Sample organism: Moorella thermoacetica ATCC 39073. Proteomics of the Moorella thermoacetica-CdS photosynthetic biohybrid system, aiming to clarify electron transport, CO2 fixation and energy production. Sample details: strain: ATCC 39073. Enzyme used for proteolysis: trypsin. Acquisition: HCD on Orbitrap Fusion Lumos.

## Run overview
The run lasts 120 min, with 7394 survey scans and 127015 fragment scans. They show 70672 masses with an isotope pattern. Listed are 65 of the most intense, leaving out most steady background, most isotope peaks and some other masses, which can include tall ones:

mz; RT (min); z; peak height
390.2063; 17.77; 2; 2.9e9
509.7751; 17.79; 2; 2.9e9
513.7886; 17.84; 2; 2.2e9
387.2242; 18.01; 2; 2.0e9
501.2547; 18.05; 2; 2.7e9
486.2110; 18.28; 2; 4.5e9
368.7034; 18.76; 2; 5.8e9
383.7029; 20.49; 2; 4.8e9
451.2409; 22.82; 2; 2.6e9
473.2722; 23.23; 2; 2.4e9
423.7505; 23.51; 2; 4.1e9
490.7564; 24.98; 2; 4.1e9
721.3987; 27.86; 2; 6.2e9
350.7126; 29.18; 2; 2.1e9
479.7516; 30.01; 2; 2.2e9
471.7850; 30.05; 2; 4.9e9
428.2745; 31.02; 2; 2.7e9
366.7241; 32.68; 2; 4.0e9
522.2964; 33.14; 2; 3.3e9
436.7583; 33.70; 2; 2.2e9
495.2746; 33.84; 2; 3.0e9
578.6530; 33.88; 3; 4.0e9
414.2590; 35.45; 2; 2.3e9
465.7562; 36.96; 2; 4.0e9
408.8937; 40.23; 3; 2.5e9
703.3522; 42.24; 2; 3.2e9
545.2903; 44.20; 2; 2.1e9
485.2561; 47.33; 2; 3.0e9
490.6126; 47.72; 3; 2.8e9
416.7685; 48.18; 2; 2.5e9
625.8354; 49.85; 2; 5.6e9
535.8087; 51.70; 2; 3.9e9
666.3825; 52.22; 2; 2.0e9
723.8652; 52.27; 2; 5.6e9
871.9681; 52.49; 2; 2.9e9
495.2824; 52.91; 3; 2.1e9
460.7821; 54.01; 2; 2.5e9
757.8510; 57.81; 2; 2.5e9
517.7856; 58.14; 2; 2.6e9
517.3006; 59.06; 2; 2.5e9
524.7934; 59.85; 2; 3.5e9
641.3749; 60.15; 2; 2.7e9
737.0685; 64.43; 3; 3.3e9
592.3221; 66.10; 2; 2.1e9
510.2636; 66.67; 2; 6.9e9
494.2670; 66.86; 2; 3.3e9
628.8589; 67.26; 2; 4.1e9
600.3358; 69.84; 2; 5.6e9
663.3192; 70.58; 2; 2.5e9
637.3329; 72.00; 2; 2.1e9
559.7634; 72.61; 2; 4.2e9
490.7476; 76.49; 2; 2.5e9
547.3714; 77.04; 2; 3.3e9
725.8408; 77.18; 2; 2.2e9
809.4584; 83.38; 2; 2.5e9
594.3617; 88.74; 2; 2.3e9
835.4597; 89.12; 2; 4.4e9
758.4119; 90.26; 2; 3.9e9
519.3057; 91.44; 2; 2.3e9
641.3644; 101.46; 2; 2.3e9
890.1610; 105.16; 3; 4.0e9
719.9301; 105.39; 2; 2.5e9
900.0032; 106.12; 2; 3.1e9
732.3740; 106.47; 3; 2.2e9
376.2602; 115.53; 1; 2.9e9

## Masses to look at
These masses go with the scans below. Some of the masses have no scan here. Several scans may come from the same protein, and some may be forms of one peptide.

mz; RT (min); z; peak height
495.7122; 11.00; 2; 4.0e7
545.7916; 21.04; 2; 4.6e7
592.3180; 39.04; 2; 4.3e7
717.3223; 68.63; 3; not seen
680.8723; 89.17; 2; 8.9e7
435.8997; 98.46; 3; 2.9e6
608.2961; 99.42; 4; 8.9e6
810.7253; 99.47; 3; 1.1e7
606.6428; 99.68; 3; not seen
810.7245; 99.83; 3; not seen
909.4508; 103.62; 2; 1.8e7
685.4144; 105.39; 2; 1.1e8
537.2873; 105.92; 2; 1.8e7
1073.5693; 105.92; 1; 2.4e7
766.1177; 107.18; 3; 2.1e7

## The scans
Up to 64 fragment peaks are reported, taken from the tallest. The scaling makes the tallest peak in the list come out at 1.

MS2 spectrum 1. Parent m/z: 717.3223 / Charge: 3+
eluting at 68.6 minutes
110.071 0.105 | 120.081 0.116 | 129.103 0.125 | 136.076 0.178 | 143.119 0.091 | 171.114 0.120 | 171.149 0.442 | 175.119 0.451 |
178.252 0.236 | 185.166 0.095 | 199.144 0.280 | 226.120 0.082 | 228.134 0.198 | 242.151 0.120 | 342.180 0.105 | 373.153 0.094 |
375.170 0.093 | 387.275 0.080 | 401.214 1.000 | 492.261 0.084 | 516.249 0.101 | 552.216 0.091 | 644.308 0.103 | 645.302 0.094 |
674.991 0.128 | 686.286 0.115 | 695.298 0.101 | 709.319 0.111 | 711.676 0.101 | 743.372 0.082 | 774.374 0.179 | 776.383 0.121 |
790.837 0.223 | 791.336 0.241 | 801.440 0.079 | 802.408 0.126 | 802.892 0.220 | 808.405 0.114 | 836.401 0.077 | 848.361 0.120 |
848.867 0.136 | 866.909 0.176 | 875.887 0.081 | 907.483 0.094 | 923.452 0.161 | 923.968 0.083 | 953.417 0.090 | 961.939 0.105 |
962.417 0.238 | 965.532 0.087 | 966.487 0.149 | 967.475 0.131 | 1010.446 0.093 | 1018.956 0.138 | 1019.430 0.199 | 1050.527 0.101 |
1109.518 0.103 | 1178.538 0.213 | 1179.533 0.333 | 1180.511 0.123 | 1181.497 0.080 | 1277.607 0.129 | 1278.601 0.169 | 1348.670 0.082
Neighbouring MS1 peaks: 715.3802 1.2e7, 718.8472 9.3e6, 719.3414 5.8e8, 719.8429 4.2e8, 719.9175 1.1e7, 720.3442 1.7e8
Proposed peptide: unknown

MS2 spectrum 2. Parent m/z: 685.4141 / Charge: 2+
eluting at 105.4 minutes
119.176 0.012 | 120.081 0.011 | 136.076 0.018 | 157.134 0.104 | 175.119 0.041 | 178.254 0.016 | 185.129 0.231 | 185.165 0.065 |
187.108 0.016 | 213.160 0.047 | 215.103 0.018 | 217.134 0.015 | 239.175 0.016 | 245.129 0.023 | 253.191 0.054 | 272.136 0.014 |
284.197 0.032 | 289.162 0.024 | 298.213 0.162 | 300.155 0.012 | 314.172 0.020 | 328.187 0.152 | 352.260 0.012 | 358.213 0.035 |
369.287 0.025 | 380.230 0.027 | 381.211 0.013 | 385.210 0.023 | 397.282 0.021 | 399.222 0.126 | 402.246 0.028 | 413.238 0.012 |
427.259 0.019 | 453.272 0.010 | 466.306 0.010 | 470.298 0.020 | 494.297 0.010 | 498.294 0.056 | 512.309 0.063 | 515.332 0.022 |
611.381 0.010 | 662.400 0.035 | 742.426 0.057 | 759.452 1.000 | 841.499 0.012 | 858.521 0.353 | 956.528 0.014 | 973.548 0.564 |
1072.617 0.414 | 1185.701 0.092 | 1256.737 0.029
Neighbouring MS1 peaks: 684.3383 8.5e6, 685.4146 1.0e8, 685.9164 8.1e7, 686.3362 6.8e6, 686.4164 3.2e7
Proposed peptide: LAIVDVPFLLNR (confidence 99%)
Source protein: Metal dependent phosphohydrolase (Moth_0272, Q2RLT2)
Assigned peaks: imm F at 120.081, a2 at 157.134, y1 at 175.119, b2 at 185.129, int(IV-CO) at 185.165, int(VD-CO) at 187.108, int(IV) at 213.160, int(VD) at 215.103, int(PF-CO) at 217.134, int(PF) at 245.129, y2-NH3 at 272.136, int(AIV) at 284.197, y2 at 289.162, b3 at 298.213, int(VDV) at 314.172, int(IVD) at 328.187, int(PFL) at 358.213, a4 at 369.287, y6^2 at 380.230, b4 at 397.282, int(AIVD) at 399.222, y3 at 402.246, int(IVDV) at 427.259, b5-H2O at 494.297, b5 at 512.309, y4 at 515.332, b6 at 611.381, y5 at 662.400, y6-NH3 at 742.426, y6 at 759.452, y7-NH3 at 841.499, y7 at 858.521, y8-NH3 at 956.528, y8 at 973.548, y9 at 1072.617, y10 at 1185.701, y11 at 1256.737

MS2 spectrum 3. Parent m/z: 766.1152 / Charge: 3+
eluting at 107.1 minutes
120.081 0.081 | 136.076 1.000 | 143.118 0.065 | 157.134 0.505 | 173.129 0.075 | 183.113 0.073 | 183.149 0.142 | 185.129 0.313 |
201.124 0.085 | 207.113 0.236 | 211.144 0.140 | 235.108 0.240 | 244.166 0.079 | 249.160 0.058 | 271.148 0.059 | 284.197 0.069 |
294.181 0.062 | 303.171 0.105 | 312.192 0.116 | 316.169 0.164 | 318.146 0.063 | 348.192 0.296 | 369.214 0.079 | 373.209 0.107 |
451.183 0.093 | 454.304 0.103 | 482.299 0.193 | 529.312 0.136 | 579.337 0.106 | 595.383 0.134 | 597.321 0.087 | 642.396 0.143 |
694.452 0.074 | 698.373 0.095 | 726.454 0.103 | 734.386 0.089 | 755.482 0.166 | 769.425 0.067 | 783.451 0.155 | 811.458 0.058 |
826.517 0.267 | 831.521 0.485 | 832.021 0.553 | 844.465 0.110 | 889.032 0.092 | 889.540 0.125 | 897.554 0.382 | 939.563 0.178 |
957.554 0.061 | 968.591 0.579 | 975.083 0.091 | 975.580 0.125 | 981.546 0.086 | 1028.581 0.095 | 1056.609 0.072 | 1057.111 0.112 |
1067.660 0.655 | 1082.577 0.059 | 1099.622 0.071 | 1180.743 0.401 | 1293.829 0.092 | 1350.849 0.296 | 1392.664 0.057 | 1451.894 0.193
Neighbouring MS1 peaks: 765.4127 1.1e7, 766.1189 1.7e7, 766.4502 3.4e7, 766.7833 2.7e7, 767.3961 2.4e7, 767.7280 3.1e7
Proposed peptide: ALYATDPLTGLIVAAALIRPEK (confidence 99%)
Source protein: Metal dependent phosphohydrolase (Moth_0272, Q2RLT2)
Assigned peaks: imm Y at 136.076, a2 at 157.134, int(PL-CO) at 183.149, b2 at 185.129, int(YA-CO) at 207.113, int(PL) at 211.144, int(YA) at 235.108, int(GLI) at 284.197, int(PLT-H2O) at 294.181, int(PLT) at 312.192, b3 at 348.192, int(PLTG) at 369.214, y3 at 373.209, int(YATD) at 451.183, int(PLTGL) at 482.299, y4 at 529.312, int(PLTGLI) at 595.383, y5 at 642.396, y14^2 at 726.454, y6 at 755.482, y7 at 826.517, y16^2 at 831.521, y16^2+i at 832.021, y17^2 at 889.032, y17^2+i at 889.540, y8 at 897.554, y18^2 at 939.563, y9 at 968.591, y19^2 at 975.083, y19^2+i at 975.580, y20^2 at 1056.609, y20^2+i at 1057.111, y10 at 1067.660, y11 at 1180.743, y12 at 1293.829, y13 at 1350.849, y14 at 1451.894

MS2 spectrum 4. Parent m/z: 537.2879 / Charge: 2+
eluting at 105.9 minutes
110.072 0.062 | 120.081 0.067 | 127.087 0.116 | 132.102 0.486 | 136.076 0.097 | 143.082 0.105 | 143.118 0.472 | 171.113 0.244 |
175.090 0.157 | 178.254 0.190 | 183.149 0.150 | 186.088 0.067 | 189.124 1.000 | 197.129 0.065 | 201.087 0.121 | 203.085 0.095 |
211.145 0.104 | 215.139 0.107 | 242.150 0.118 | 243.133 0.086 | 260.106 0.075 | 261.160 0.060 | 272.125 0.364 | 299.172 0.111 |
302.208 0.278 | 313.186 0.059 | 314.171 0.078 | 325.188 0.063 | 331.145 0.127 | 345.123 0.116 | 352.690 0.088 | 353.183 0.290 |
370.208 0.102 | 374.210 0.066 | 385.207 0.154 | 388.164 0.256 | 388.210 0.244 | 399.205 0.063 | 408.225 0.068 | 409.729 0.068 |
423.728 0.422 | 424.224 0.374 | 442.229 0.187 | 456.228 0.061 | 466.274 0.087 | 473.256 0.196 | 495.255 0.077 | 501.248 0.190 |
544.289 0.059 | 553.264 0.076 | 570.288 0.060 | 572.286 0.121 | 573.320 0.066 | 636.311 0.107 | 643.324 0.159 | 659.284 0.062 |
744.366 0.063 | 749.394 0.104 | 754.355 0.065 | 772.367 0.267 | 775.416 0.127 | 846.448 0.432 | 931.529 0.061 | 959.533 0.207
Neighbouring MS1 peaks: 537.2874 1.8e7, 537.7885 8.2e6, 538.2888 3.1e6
Proposed peptide: AMQGIAAELGL (confidence 99%)
Source protein: Metal dependent phosphohydrolase (Moth_0272, Q2RLT2)
Assigned peaks: y1 at 132.102, y2-H2O at 171.113, a2 at 175.090, y2 at 189.124, b2 at 203.085, int(GIA) at 242.150, int(AAE) at 272.125, int(QGI) at 299.172, y3 at 302.208, int(GIAA) at 313.186, int(AEL) at 314.171, b3 at 331.145, int(QGIA) at 370.208, int(IAAE) at 385.207, b4 at 388.164, a5 at 473.256, b5 at 501.248, a6 at 544.289, b6 at 572.286, y6 at 573.320, b7 at 643.324, a8 at 744.366, b8-H2O at 754.355, b8 at 772.367

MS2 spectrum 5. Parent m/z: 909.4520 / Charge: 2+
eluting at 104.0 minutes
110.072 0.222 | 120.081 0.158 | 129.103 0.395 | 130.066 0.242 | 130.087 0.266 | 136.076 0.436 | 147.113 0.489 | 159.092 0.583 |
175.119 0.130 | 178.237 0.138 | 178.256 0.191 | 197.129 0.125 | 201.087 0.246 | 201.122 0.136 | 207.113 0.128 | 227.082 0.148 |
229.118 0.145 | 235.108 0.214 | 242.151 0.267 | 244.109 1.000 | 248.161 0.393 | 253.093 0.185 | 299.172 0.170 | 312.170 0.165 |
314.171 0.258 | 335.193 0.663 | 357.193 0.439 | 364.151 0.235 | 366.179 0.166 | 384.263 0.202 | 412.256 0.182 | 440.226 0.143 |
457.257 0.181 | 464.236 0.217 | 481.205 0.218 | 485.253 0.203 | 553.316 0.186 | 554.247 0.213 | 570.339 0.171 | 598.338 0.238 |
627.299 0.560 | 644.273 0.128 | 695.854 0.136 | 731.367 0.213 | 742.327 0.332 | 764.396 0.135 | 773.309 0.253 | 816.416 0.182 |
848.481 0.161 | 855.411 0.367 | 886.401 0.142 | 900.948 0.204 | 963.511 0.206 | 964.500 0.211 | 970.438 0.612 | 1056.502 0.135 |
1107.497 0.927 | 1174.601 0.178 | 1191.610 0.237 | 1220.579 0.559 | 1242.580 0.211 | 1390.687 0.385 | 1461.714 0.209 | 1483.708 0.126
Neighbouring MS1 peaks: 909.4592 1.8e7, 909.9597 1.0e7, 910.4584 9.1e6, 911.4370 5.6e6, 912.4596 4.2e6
Proposed peptide: WGLAGLLHDIDYESTK (confidence 90%)
Source protein: Metal dependent phosphohydrolase (Moth_0272, Q2RLT2)
Assigned peaks: imm H at 110.072, y1-H2O at 129.103, y1-NH3 at 130.087, imm Y at 136.076, y1 at 147.113, imm W at 159.092, int(DI-CO) at 201.122, int(DI) at 229.118, int(GLA) at 242.151, b2 at 244.109, y2 at 248.161, int(HD) at 253.093, int(GLAG) at 299.172, y3 at 335.193, b3 at 357.193, int(LHD) at 366.179, a5 at 457.257, y4 at 464.236, int(HDID) at 481.205, b5 at 485.253, y9^2 at 554.247, a6 at 570.339, b6 at 598.338, y5 at 627.299, y12^2 at 695.854, y13^2 at 731.367, y6 at 742.327, y15^2 at 816.416, b8 at 848.481, y7 at 855.411, precursor-NH3^2 at 900.948, b9 at 963.511, y8 at 970.438, y9 at 1107.497, b11 at 1191.610, y10 at 1220.579, y12 at 1390.687, y13 at 1461.714

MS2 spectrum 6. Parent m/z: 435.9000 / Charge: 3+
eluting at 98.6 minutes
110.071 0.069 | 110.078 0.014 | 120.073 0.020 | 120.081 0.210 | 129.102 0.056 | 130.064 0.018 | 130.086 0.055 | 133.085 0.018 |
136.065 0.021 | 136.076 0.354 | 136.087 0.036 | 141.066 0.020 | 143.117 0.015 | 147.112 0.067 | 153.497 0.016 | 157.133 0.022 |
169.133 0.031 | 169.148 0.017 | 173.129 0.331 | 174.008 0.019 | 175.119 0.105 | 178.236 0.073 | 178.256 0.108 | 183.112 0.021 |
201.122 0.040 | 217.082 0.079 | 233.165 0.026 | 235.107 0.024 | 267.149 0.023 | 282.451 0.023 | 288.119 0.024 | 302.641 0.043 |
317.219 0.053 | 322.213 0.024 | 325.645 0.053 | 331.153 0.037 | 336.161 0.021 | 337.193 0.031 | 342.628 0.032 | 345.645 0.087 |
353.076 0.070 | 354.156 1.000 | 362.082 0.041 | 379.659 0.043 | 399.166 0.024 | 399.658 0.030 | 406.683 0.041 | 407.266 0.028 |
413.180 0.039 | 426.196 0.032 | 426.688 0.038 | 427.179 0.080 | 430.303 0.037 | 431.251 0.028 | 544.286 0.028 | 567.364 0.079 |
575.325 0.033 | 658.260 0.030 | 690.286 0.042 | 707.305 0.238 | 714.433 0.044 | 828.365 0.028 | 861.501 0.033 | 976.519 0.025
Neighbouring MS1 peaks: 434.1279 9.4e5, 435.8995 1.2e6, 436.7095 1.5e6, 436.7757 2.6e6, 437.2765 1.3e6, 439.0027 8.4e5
Proposed peptide: SLEDFFHIGLK (confidence 99%)
Source protein: Metal dependent phosphohydrolase (Moth_0272, Q2RLT2)
Assigned peaks: imm H at 110.071, imm F at 120.081, y1-H2O at 129.102, y1-NH3 at 130.086, y1 at 147.112, a2 at 173.129, b2-H2O at 183.112, b2 at 201.122, y3 at 317.219, b4-H2O at 427.179, y4 at 430.303, y7^2 at 431.251, y9-H2O^2 at 544.286, y5 at 567.364, y6 at 714.433, y7 at 861.501, y8 at 976.519

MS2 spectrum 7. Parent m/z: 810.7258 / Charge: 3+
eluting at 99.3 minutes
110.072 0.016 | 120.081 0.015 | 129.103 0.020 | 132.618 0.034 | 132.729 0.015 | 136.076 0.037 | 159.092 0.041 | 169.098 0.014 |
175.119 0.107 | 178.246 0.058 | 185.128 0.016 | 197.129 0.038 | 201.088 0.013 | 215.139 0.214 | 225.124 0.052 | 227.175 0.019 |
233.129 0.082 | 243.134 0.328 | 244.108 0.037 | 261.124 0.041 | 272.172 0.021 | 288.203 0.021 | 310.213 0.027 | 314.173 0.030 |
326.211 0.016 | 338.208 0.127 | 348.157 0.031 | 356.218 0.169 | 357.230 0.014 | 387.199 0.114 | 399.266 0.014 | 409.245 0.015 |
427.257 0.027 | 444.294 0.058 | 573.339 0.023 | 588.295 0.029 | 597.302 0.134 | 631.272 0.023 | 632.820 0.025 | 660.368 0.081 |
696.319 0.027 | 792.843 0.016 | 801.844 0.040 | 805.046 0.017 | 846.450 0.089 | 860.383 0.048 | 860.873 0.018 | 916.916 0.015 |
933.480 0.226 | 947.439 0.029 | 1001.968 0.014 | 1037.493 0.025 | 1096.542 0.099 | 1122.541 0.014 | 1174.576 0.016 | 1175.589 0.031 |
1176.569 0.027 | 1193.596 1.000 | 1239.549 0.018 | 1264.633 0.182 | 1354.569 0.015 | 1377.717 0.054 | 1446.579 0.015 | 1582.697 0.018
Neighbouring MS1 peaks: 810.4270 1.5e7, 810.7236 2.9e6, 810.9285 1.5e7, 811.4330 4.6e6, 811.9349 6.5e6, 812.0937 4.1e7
Against scan 5, this peptide measures about 612.27 Da heavier. Shared peaks include that scan's b2. Moved by the same mass, divided by the ion's charge: scan 5's y3 to 947.439 (y8 here), y5 to 1239.549 (y10 here), y6 to 1354.569 (y11 here), y8 to 1582.697 (y13 here), y9^2 to 860.383 (y14^2 here).
Proposed peptide: WGLAGLLHDIDYESTKEDPDR (confidence 90%)
Source protein: Metal dependent phosphohydrolase (Moth_0272, Q2RLT2)
Assigned peaks: imm H at 110.072, imm Y at 136.076, imm W at 159.092, y1 at 175.119, b2 at 244.108, y3 at 387.199, y5 at 631.272, precursor-NH3^3 at 805.046, y14^2 at 860.383, y15^2 at 916.916, y8 at 947.439, y17^2 at 1001.968, y18^2 at 1037.493, y20^2 at 1122.541, y10 at 1239.549, y11 at 1354.569, y13 at 1582.697
Likely interfering peptide: ELLAPYSWSEGVLR/2 at m/z 810.43, with b2 at 243.134, y2 at 288.203, b3 at 356.218, b4 at 427.257, y4 at 444.294, y5 at 573.339, y6 at 660.368, y7 at 846.450, y8 at 933.480, y9 at 1096.542, y10 at 1193.596, y11 at 1264.633, y12 at 1377.717

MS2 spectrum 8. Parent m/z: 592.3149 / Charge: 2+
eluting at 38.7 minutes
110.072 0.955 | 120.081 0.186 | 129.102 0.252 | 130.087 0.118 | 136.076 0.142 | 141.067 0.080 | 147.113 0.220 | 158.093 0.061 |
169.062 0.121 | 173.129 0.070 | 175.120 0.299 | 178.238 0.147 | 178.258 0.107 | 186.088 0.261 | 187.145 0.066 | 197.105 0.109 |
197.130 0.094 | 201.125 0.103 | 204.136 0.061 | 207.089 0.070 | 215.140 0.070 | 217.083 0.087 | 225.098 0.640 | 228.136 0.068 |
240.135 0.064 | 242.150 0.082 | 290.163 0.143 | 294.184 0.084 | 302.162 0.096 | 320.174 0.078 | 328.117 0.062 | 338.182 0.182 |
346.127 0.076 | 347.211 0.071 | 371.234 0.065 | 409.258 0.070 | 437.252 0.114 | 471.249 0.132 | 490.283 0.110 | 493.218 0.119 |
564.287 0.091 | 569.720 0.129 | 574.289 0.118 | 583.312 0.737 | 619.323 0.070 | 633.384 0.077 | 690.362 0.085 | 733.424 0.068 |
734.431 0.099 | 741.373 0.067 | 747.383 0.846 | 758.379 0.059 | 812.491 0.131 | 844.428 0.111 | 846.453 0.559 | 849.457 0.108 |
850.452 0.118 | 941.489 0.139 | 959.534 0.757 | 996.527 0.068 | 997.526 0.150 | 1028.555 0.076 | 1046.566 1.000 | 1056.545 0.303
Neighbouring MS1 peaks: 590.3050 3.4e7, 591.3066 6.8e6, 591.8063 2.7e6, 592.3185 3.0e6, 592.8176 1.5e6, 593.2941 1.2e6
Proposed peptide: HSLVGAEMLAR (confidence 99%)
Source protein: Metal dependent phosphohydrolase (Moth_0272, Q2RLT2)
Assigned peaks: imm H at 110.072, y1-NH3 at 158.093, int(SL-CO) at 173.129, y1 at 175.120, a2 at 197.105, int(SL) at 201.125, b2-H2O at 207.089, b2 at 225.098, int(VGA) at 228.136, b3-H2O at 320.174, b3 at 338.182, a4 at 409.258, b4 at 437.252, y4 at 490.283, precursor-H2O^2 at 583.312, y5 at 619.323, y6 at 690.362, y7 at 747.383, y8 at 846.453, y9 at 959.534, y10-H2O at 1028.555, y10 at 1046.566

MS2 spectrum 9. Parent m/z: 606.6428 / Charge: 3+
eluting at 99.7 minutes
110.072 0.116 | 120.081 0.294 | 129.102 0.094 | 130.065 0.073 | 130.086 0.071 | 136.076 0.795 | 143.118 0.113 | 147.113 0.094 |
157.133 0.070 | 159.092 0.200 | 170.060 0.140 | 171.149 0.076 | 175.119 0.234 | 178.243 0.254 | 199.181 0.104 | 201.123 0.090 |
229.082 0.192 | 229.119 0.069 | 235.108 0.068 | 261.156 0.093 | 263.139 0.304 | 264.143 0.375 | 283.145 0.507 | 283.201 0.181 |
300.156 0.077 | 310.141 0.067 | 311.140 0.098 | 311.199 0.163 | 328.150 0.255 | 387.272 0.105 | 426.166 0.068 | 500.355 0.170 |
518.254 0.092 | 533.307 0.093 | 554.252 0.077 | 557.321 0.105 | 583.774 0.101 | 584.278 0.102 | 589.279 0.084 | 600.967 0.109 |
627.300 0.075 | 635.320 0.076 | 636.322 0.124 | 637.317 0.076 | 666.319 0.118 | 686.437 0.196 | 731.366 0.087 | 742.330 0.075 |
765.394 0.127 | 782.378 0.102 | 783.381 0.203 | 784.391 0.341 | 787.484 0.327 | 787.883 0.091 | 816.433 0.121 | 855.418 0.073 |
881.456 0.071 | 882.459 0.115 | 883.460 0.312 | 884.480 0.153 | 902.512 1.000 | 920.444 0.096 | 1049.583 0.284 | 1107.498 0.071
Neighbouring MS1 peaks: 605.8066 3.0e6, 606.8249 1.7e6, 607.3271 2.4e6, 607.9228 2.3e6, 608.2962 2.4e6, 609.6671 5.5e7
Same neutral mass as scan 5, in a different charge state, but 4 min earlier. The peaks in common include that scan's y1, y5, y6, y7, y9, y9^2 and y13^2.
Proposed peptide: WGLAGLLHDIDYESTK (confidence 90%)
Source protein: Metal dependent phosphohydrolase (Moth_0272, Q2RLT2)
Assigned peaks: imm H at 110.072, y1-H2O at 129.102, y1-NH3 at 130.086, imm Y at 136.076, y1 at 147.113, imm W at 159.092, y9^2 at 554.252, precursor-NH3^3 at 600.967, y5 at 627.300, y13^2 at 731.366, y6 at 742.330, y7 at 855.418, y9 at 1107.498
Likely interfering peptide: YFDTWILVR/2 at m/z 606.82, with y1 at 175.119, b2 at 311.140, y3 at 387.272, b3 at 426.166, y4 at 500.355, y5 at 686.437, y6 at 787.484, y7 at 902.512, y8 at 1049.583

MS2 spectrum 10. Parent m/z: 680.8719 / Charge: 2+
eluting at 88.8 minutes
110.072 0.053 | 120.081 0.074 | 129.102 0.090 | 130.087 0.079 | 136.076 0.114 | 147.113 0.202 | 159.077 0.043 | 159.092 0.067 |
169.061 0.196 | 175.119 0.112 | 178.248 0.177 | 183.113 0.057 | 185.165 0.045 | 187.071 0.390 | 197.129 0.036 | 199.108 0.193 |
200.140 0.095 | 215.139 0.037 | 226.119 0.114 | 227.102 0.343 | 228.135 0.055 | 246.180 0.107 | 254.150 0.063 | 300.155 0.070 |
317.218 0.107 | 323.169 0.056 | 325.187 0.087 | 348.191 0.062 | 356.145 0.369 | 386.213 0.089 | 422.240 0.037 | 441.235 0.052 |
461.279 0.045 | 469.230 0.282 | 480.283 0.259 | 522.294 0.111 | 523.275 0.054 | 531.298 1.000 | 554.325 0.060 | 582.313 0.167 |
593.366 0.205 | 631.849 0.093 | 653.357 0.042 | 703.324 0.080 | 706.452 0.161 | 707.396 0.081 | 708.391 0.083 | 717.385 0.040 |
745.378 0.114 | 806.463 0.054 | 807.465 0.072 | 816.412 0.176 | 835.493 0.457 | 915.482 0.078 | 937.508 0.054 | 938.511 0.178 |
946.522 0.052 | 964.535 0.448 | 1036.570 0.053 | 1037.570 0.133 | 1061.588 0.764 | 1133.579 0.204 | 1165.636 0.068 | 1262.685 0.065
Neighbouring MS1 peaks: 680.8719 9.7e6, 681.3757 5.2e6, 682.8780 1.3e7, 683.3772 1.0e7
Proposed peptide: EGLPEEIIYAVK (confidence 99%)
Source protein: Metal dependent phosphohydrolase (Moth_0272, Q2RLT2)
Assigned peaks: y1-H2O at 129.102, y1-NH3 at 130.087, imm Y at 136.076, y1 at 147.113, a2 at 159.077, b2-H2O at 169.061, b2 at 187.071, int(PE-CO) at 199.108, int(PE) at 227.102, y2 at 246.180, b3 at 300.155, y3 at 317.218, int(IYA) at 348.191, int(PEE) at 356.145, int(IIYA) at 461.279, int(LPEE) at 469.230, y4 at 480.283, y9-H2O^2 at 522.294, y9^2 at 531.298, int(PEEII) at 582.313, y5 at 593.366, y6 at 706.452, int(PEEIIY) at 745.378, y7 at 835.493, y8-H2O at 946.522, y8 at 964.535, y9 at 1061.588

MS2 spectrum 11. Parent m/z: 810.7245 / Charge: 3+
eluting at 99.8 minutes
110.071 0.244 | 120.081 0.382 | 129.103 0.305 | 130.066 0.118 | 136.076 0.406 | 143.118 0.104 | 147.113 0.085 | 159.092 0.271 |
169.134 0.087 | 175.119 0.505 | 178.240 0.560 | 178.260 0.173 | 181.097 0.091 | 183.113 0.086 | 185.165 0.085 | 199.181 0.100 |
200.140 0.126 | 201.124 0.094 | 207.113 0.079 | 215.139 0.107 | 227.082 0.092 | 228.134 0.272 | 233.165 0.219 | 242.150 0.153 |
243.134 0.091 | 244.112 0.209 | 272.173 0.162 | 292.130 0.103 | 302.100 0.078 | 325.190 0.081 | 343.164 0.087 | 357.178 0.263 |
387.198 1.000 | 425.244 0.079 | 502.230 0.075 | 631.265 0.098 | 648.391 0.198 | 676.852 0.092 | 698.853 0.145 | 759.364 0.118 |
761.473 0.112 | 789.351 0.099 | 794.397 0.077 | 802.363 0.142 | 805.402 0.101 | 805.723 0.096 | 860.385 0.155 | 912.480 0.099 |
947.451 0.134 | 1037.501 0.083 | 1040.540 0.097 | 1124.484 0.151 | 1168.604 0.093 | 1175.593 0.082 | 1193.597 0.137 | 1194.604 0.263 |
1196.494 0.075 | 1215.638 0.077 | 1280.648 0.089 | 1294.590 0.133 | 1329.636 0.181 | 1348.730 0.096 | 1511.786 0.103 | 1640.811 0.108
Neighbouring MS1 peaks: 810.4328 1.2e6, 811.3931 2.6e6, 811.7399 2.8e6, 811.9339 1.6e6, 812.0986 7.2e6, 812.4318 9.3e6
The same precursor as scan 7. Recurring here: that scan's b2, y1, y3, y5, y8, y14^2 and y18^2.
Proposed peptide: WGLAGLLHDIDYESTKEDPDR (confidence 90%)
Source protein: Metal dependent phosphohydrolase (Moth_0272, Q2RLT2)
Assigned peaks: imm H at 110.071, imm Y at 136.076, imm W at 159.092, y1 at 175.119, int(GLA) at 242.150, b2 at 244.112, y3 at 387.198, y4 at 502.230, y5 at 631.265, y6 at 759.364, y14^2 at 860.385, y8 at 947.451, y18^2 at 1037.501

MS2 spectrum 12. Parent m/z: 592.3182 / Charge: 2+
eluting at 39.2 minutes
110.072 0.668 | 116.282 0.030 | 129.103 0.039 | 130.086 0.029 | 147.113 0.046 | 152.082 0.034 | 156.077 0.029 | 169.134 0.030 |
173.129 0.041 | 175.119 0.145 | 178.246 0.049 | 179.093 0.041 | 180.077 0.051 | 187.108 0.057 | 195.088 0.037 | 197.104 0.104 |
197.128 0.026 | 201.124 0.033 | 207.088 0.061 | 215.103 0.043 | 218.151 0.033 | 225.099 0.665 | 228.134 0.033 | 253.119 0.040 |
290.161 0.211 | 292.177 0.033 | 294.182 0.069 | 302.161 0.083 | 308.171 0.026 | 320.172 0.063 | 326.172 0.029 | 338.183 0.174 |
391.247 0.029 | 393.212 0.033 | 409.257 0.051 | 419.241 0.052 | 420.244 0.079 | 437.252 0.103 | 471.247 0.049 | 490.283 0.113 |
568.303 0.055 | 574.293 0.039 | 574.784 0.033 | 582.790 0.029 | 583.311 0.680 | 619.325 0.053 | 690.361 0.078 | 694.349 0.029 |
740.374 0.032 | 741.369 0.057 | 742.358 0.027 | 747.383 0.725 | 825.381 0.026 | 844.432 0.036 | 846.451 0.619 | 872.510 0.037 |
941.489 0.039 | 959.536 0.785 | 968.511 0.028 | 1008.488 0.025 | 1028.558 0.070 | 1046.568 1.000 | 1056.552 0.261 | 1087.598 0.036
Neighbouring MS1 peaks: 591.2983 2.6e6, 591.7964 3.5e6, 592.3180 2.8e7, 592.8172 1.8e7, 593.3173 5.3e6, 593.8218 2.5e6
The same precursor as scan 8 and at about the same time. Shared peaks include scan 8's y1, y4, y5, y6, y7, y8, y9 and y10.
Proposed peptide: HSLVGAEMLAR (confidence 99%)
Source protein: Metal dependent phosphohydrolase (Moth_0272, Q2RLT2)
Assigned peaks: imm H at 110.072, int(SL-CO) at 173.129, y1 at 175.119, a2 at 197.104, int(SL) at 201.124, b2-H2O at 207.088, b2 at 225.099, int(VGA) at 228.134, b3-H2O at 320.172, b3 at 338.183, a4 at 409.257, b4-H2O at 419.241, b4 at 437.252, y4 at 490.283, precursor-H2O^2 at 583.311, y5 at 619.325, y6 at 690.361, b7 at 694.349, y7 at 747.383, y8 at 846.451, y9 at 959.536, y10-H2O at 1028.558, y10 at 1046.568

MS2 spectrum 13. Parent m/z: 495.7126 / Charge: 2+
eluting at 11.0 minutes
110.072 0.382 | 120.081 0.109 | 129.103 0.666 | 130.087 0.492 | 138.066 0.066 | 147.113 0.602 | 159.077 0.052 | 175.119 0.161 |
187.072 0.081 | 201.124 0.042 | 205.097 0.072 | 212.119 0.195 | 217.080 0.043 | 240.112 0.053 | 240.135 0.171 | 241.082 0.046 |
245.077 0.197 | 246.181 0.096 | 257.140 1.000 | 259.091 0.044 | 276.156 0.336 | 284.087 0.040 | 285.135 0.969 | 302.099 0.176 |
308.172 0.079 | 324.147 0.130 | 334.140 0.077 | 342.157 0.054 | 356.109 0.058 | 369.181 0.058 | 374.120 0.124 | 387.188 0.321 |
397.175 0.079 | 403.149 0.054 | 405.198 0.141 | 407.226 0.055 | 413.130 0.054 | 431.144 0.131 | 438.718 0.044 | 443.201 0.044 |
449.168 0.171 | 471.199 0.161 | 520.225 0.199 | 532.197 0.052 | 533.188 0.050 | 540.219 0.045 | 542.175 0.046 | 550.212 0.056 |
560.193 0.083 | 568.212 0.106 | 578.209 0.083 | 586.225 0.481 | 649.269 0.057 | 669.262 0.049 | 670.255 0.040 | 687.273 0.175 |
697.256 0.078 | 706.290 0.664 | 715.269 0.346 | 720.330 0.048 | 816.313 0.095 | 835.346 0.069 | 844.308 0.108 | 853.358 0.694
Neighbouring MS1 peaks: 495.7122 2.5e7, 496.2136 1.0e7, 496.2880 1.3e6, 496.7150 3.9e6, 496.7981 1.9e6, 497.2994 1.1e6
Proposed peptide: HFGEDEEK (confidence 99%)
Source protein: Metal dependent phosphohydrolase (Moth_0272, Q2RLT2)
Assigned peaks: imm H at 110.072, imm F at 120.081, y1-H2O at 129.103, y1-NH3 at 130.087, y1 at 147.113, int(GE-CO) at 159.077, int(GE) at 187.072, int(FG) at 205.097, int(ED-CO) at 217.080, int(EE-H2O) at 241.082, int(ED) at 245.077, a2 at 257.140, int(EE) at 259.091, y2 at 276.156, int(GED-H2O) at 284.087, b2 at 285.135, int(GED) at 302.099, b3-H2O at 324.147, int(FGE) at 334.140, b3 at 342.157, int(EDE-H2O) at 356.109, int(EDE) at 374.120, y3-H2O at 387.188, y3 at 405.198, int(GEDE) at 431.144, a4 at 443.201, int(FGED) at 449.168, b4 at 471.199, y4 at 520.225, b5-H2O at 568.212, b5 at 586.225, y5 at 649.269, a6 at 687.273, b6-H2O at 697.256, y6 at 706.290, b6 at 715.269, a7 at 816.313, y7-H2O at 835.346, b7 at 844.308, y7 at 853.358

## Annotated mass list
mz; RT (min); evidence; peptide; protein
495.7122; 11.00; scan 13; HFGEDEEK; Metal dependent phosphohydrolase (Q2RLT2)
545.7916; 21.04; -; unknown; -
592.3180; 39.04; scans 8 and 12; HSLVGAEMLAR; Metal dependent phosphohydrolase (Q2RLT2)
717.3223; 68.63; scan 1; unknown; -
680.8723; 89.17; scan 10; EGLPEEIIYAVK; Metal dependent phosphohydrolase (Q2RLT2)
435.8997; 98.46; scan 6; SLEDFFHIGLK; Metal dependent phosphohydrolase (Q2RLT2)
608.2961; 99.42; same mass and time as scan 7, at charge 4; WGLAGLLHDIDYESTKEDPDR; Metal dependent phosphohydrolase (Q2RLT2)
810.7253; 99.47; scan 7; WGLAGLLHDIDYESTKEDPDR; Metal dependent phosphohydrolase (Q2RLT2)
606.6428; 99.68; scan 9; WGLAGLLHDIDYESTK; Metal dependent phosphohydrolase (Q2RLT2)
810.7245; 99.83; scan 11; WGLAGLLHDIDYESTKEDPDR; Metal dependent phosphohydrolase (Q2RLT2)
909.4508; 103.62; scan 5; WGLAGLLHDIDYESTK; Metal dependent phosphohydrolase (Q2RLT2)
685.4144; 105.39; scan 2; LAIVDVPFLLNR; Metal dependent phosphohydrolase (Q2RLT2)
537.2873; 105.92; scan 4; AMQGIAAELGL; Metal dependent phosphohydrolase (Q2RLT2)
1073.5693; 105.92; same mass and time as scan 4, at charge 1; AMQGIAAELGL; Metal dependent phosphohydrolase (Q2RLT2)
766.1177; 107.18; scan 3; ALYATDPLTGLIVAAALIRPEK; Metal dependent phosphohydrolase (Q2RLT2)

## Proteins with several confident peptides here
- Scans 2, 3, 4, 5, 6, 7, 8, 9, 10, 11, 12 and 13: 9 peptides of Metal dependent phosphohydrolase (Moth_0272, Q2RLT2). These scans cover residues 36-87, 104-125, 127-138 and 162-183 of its 183 residues.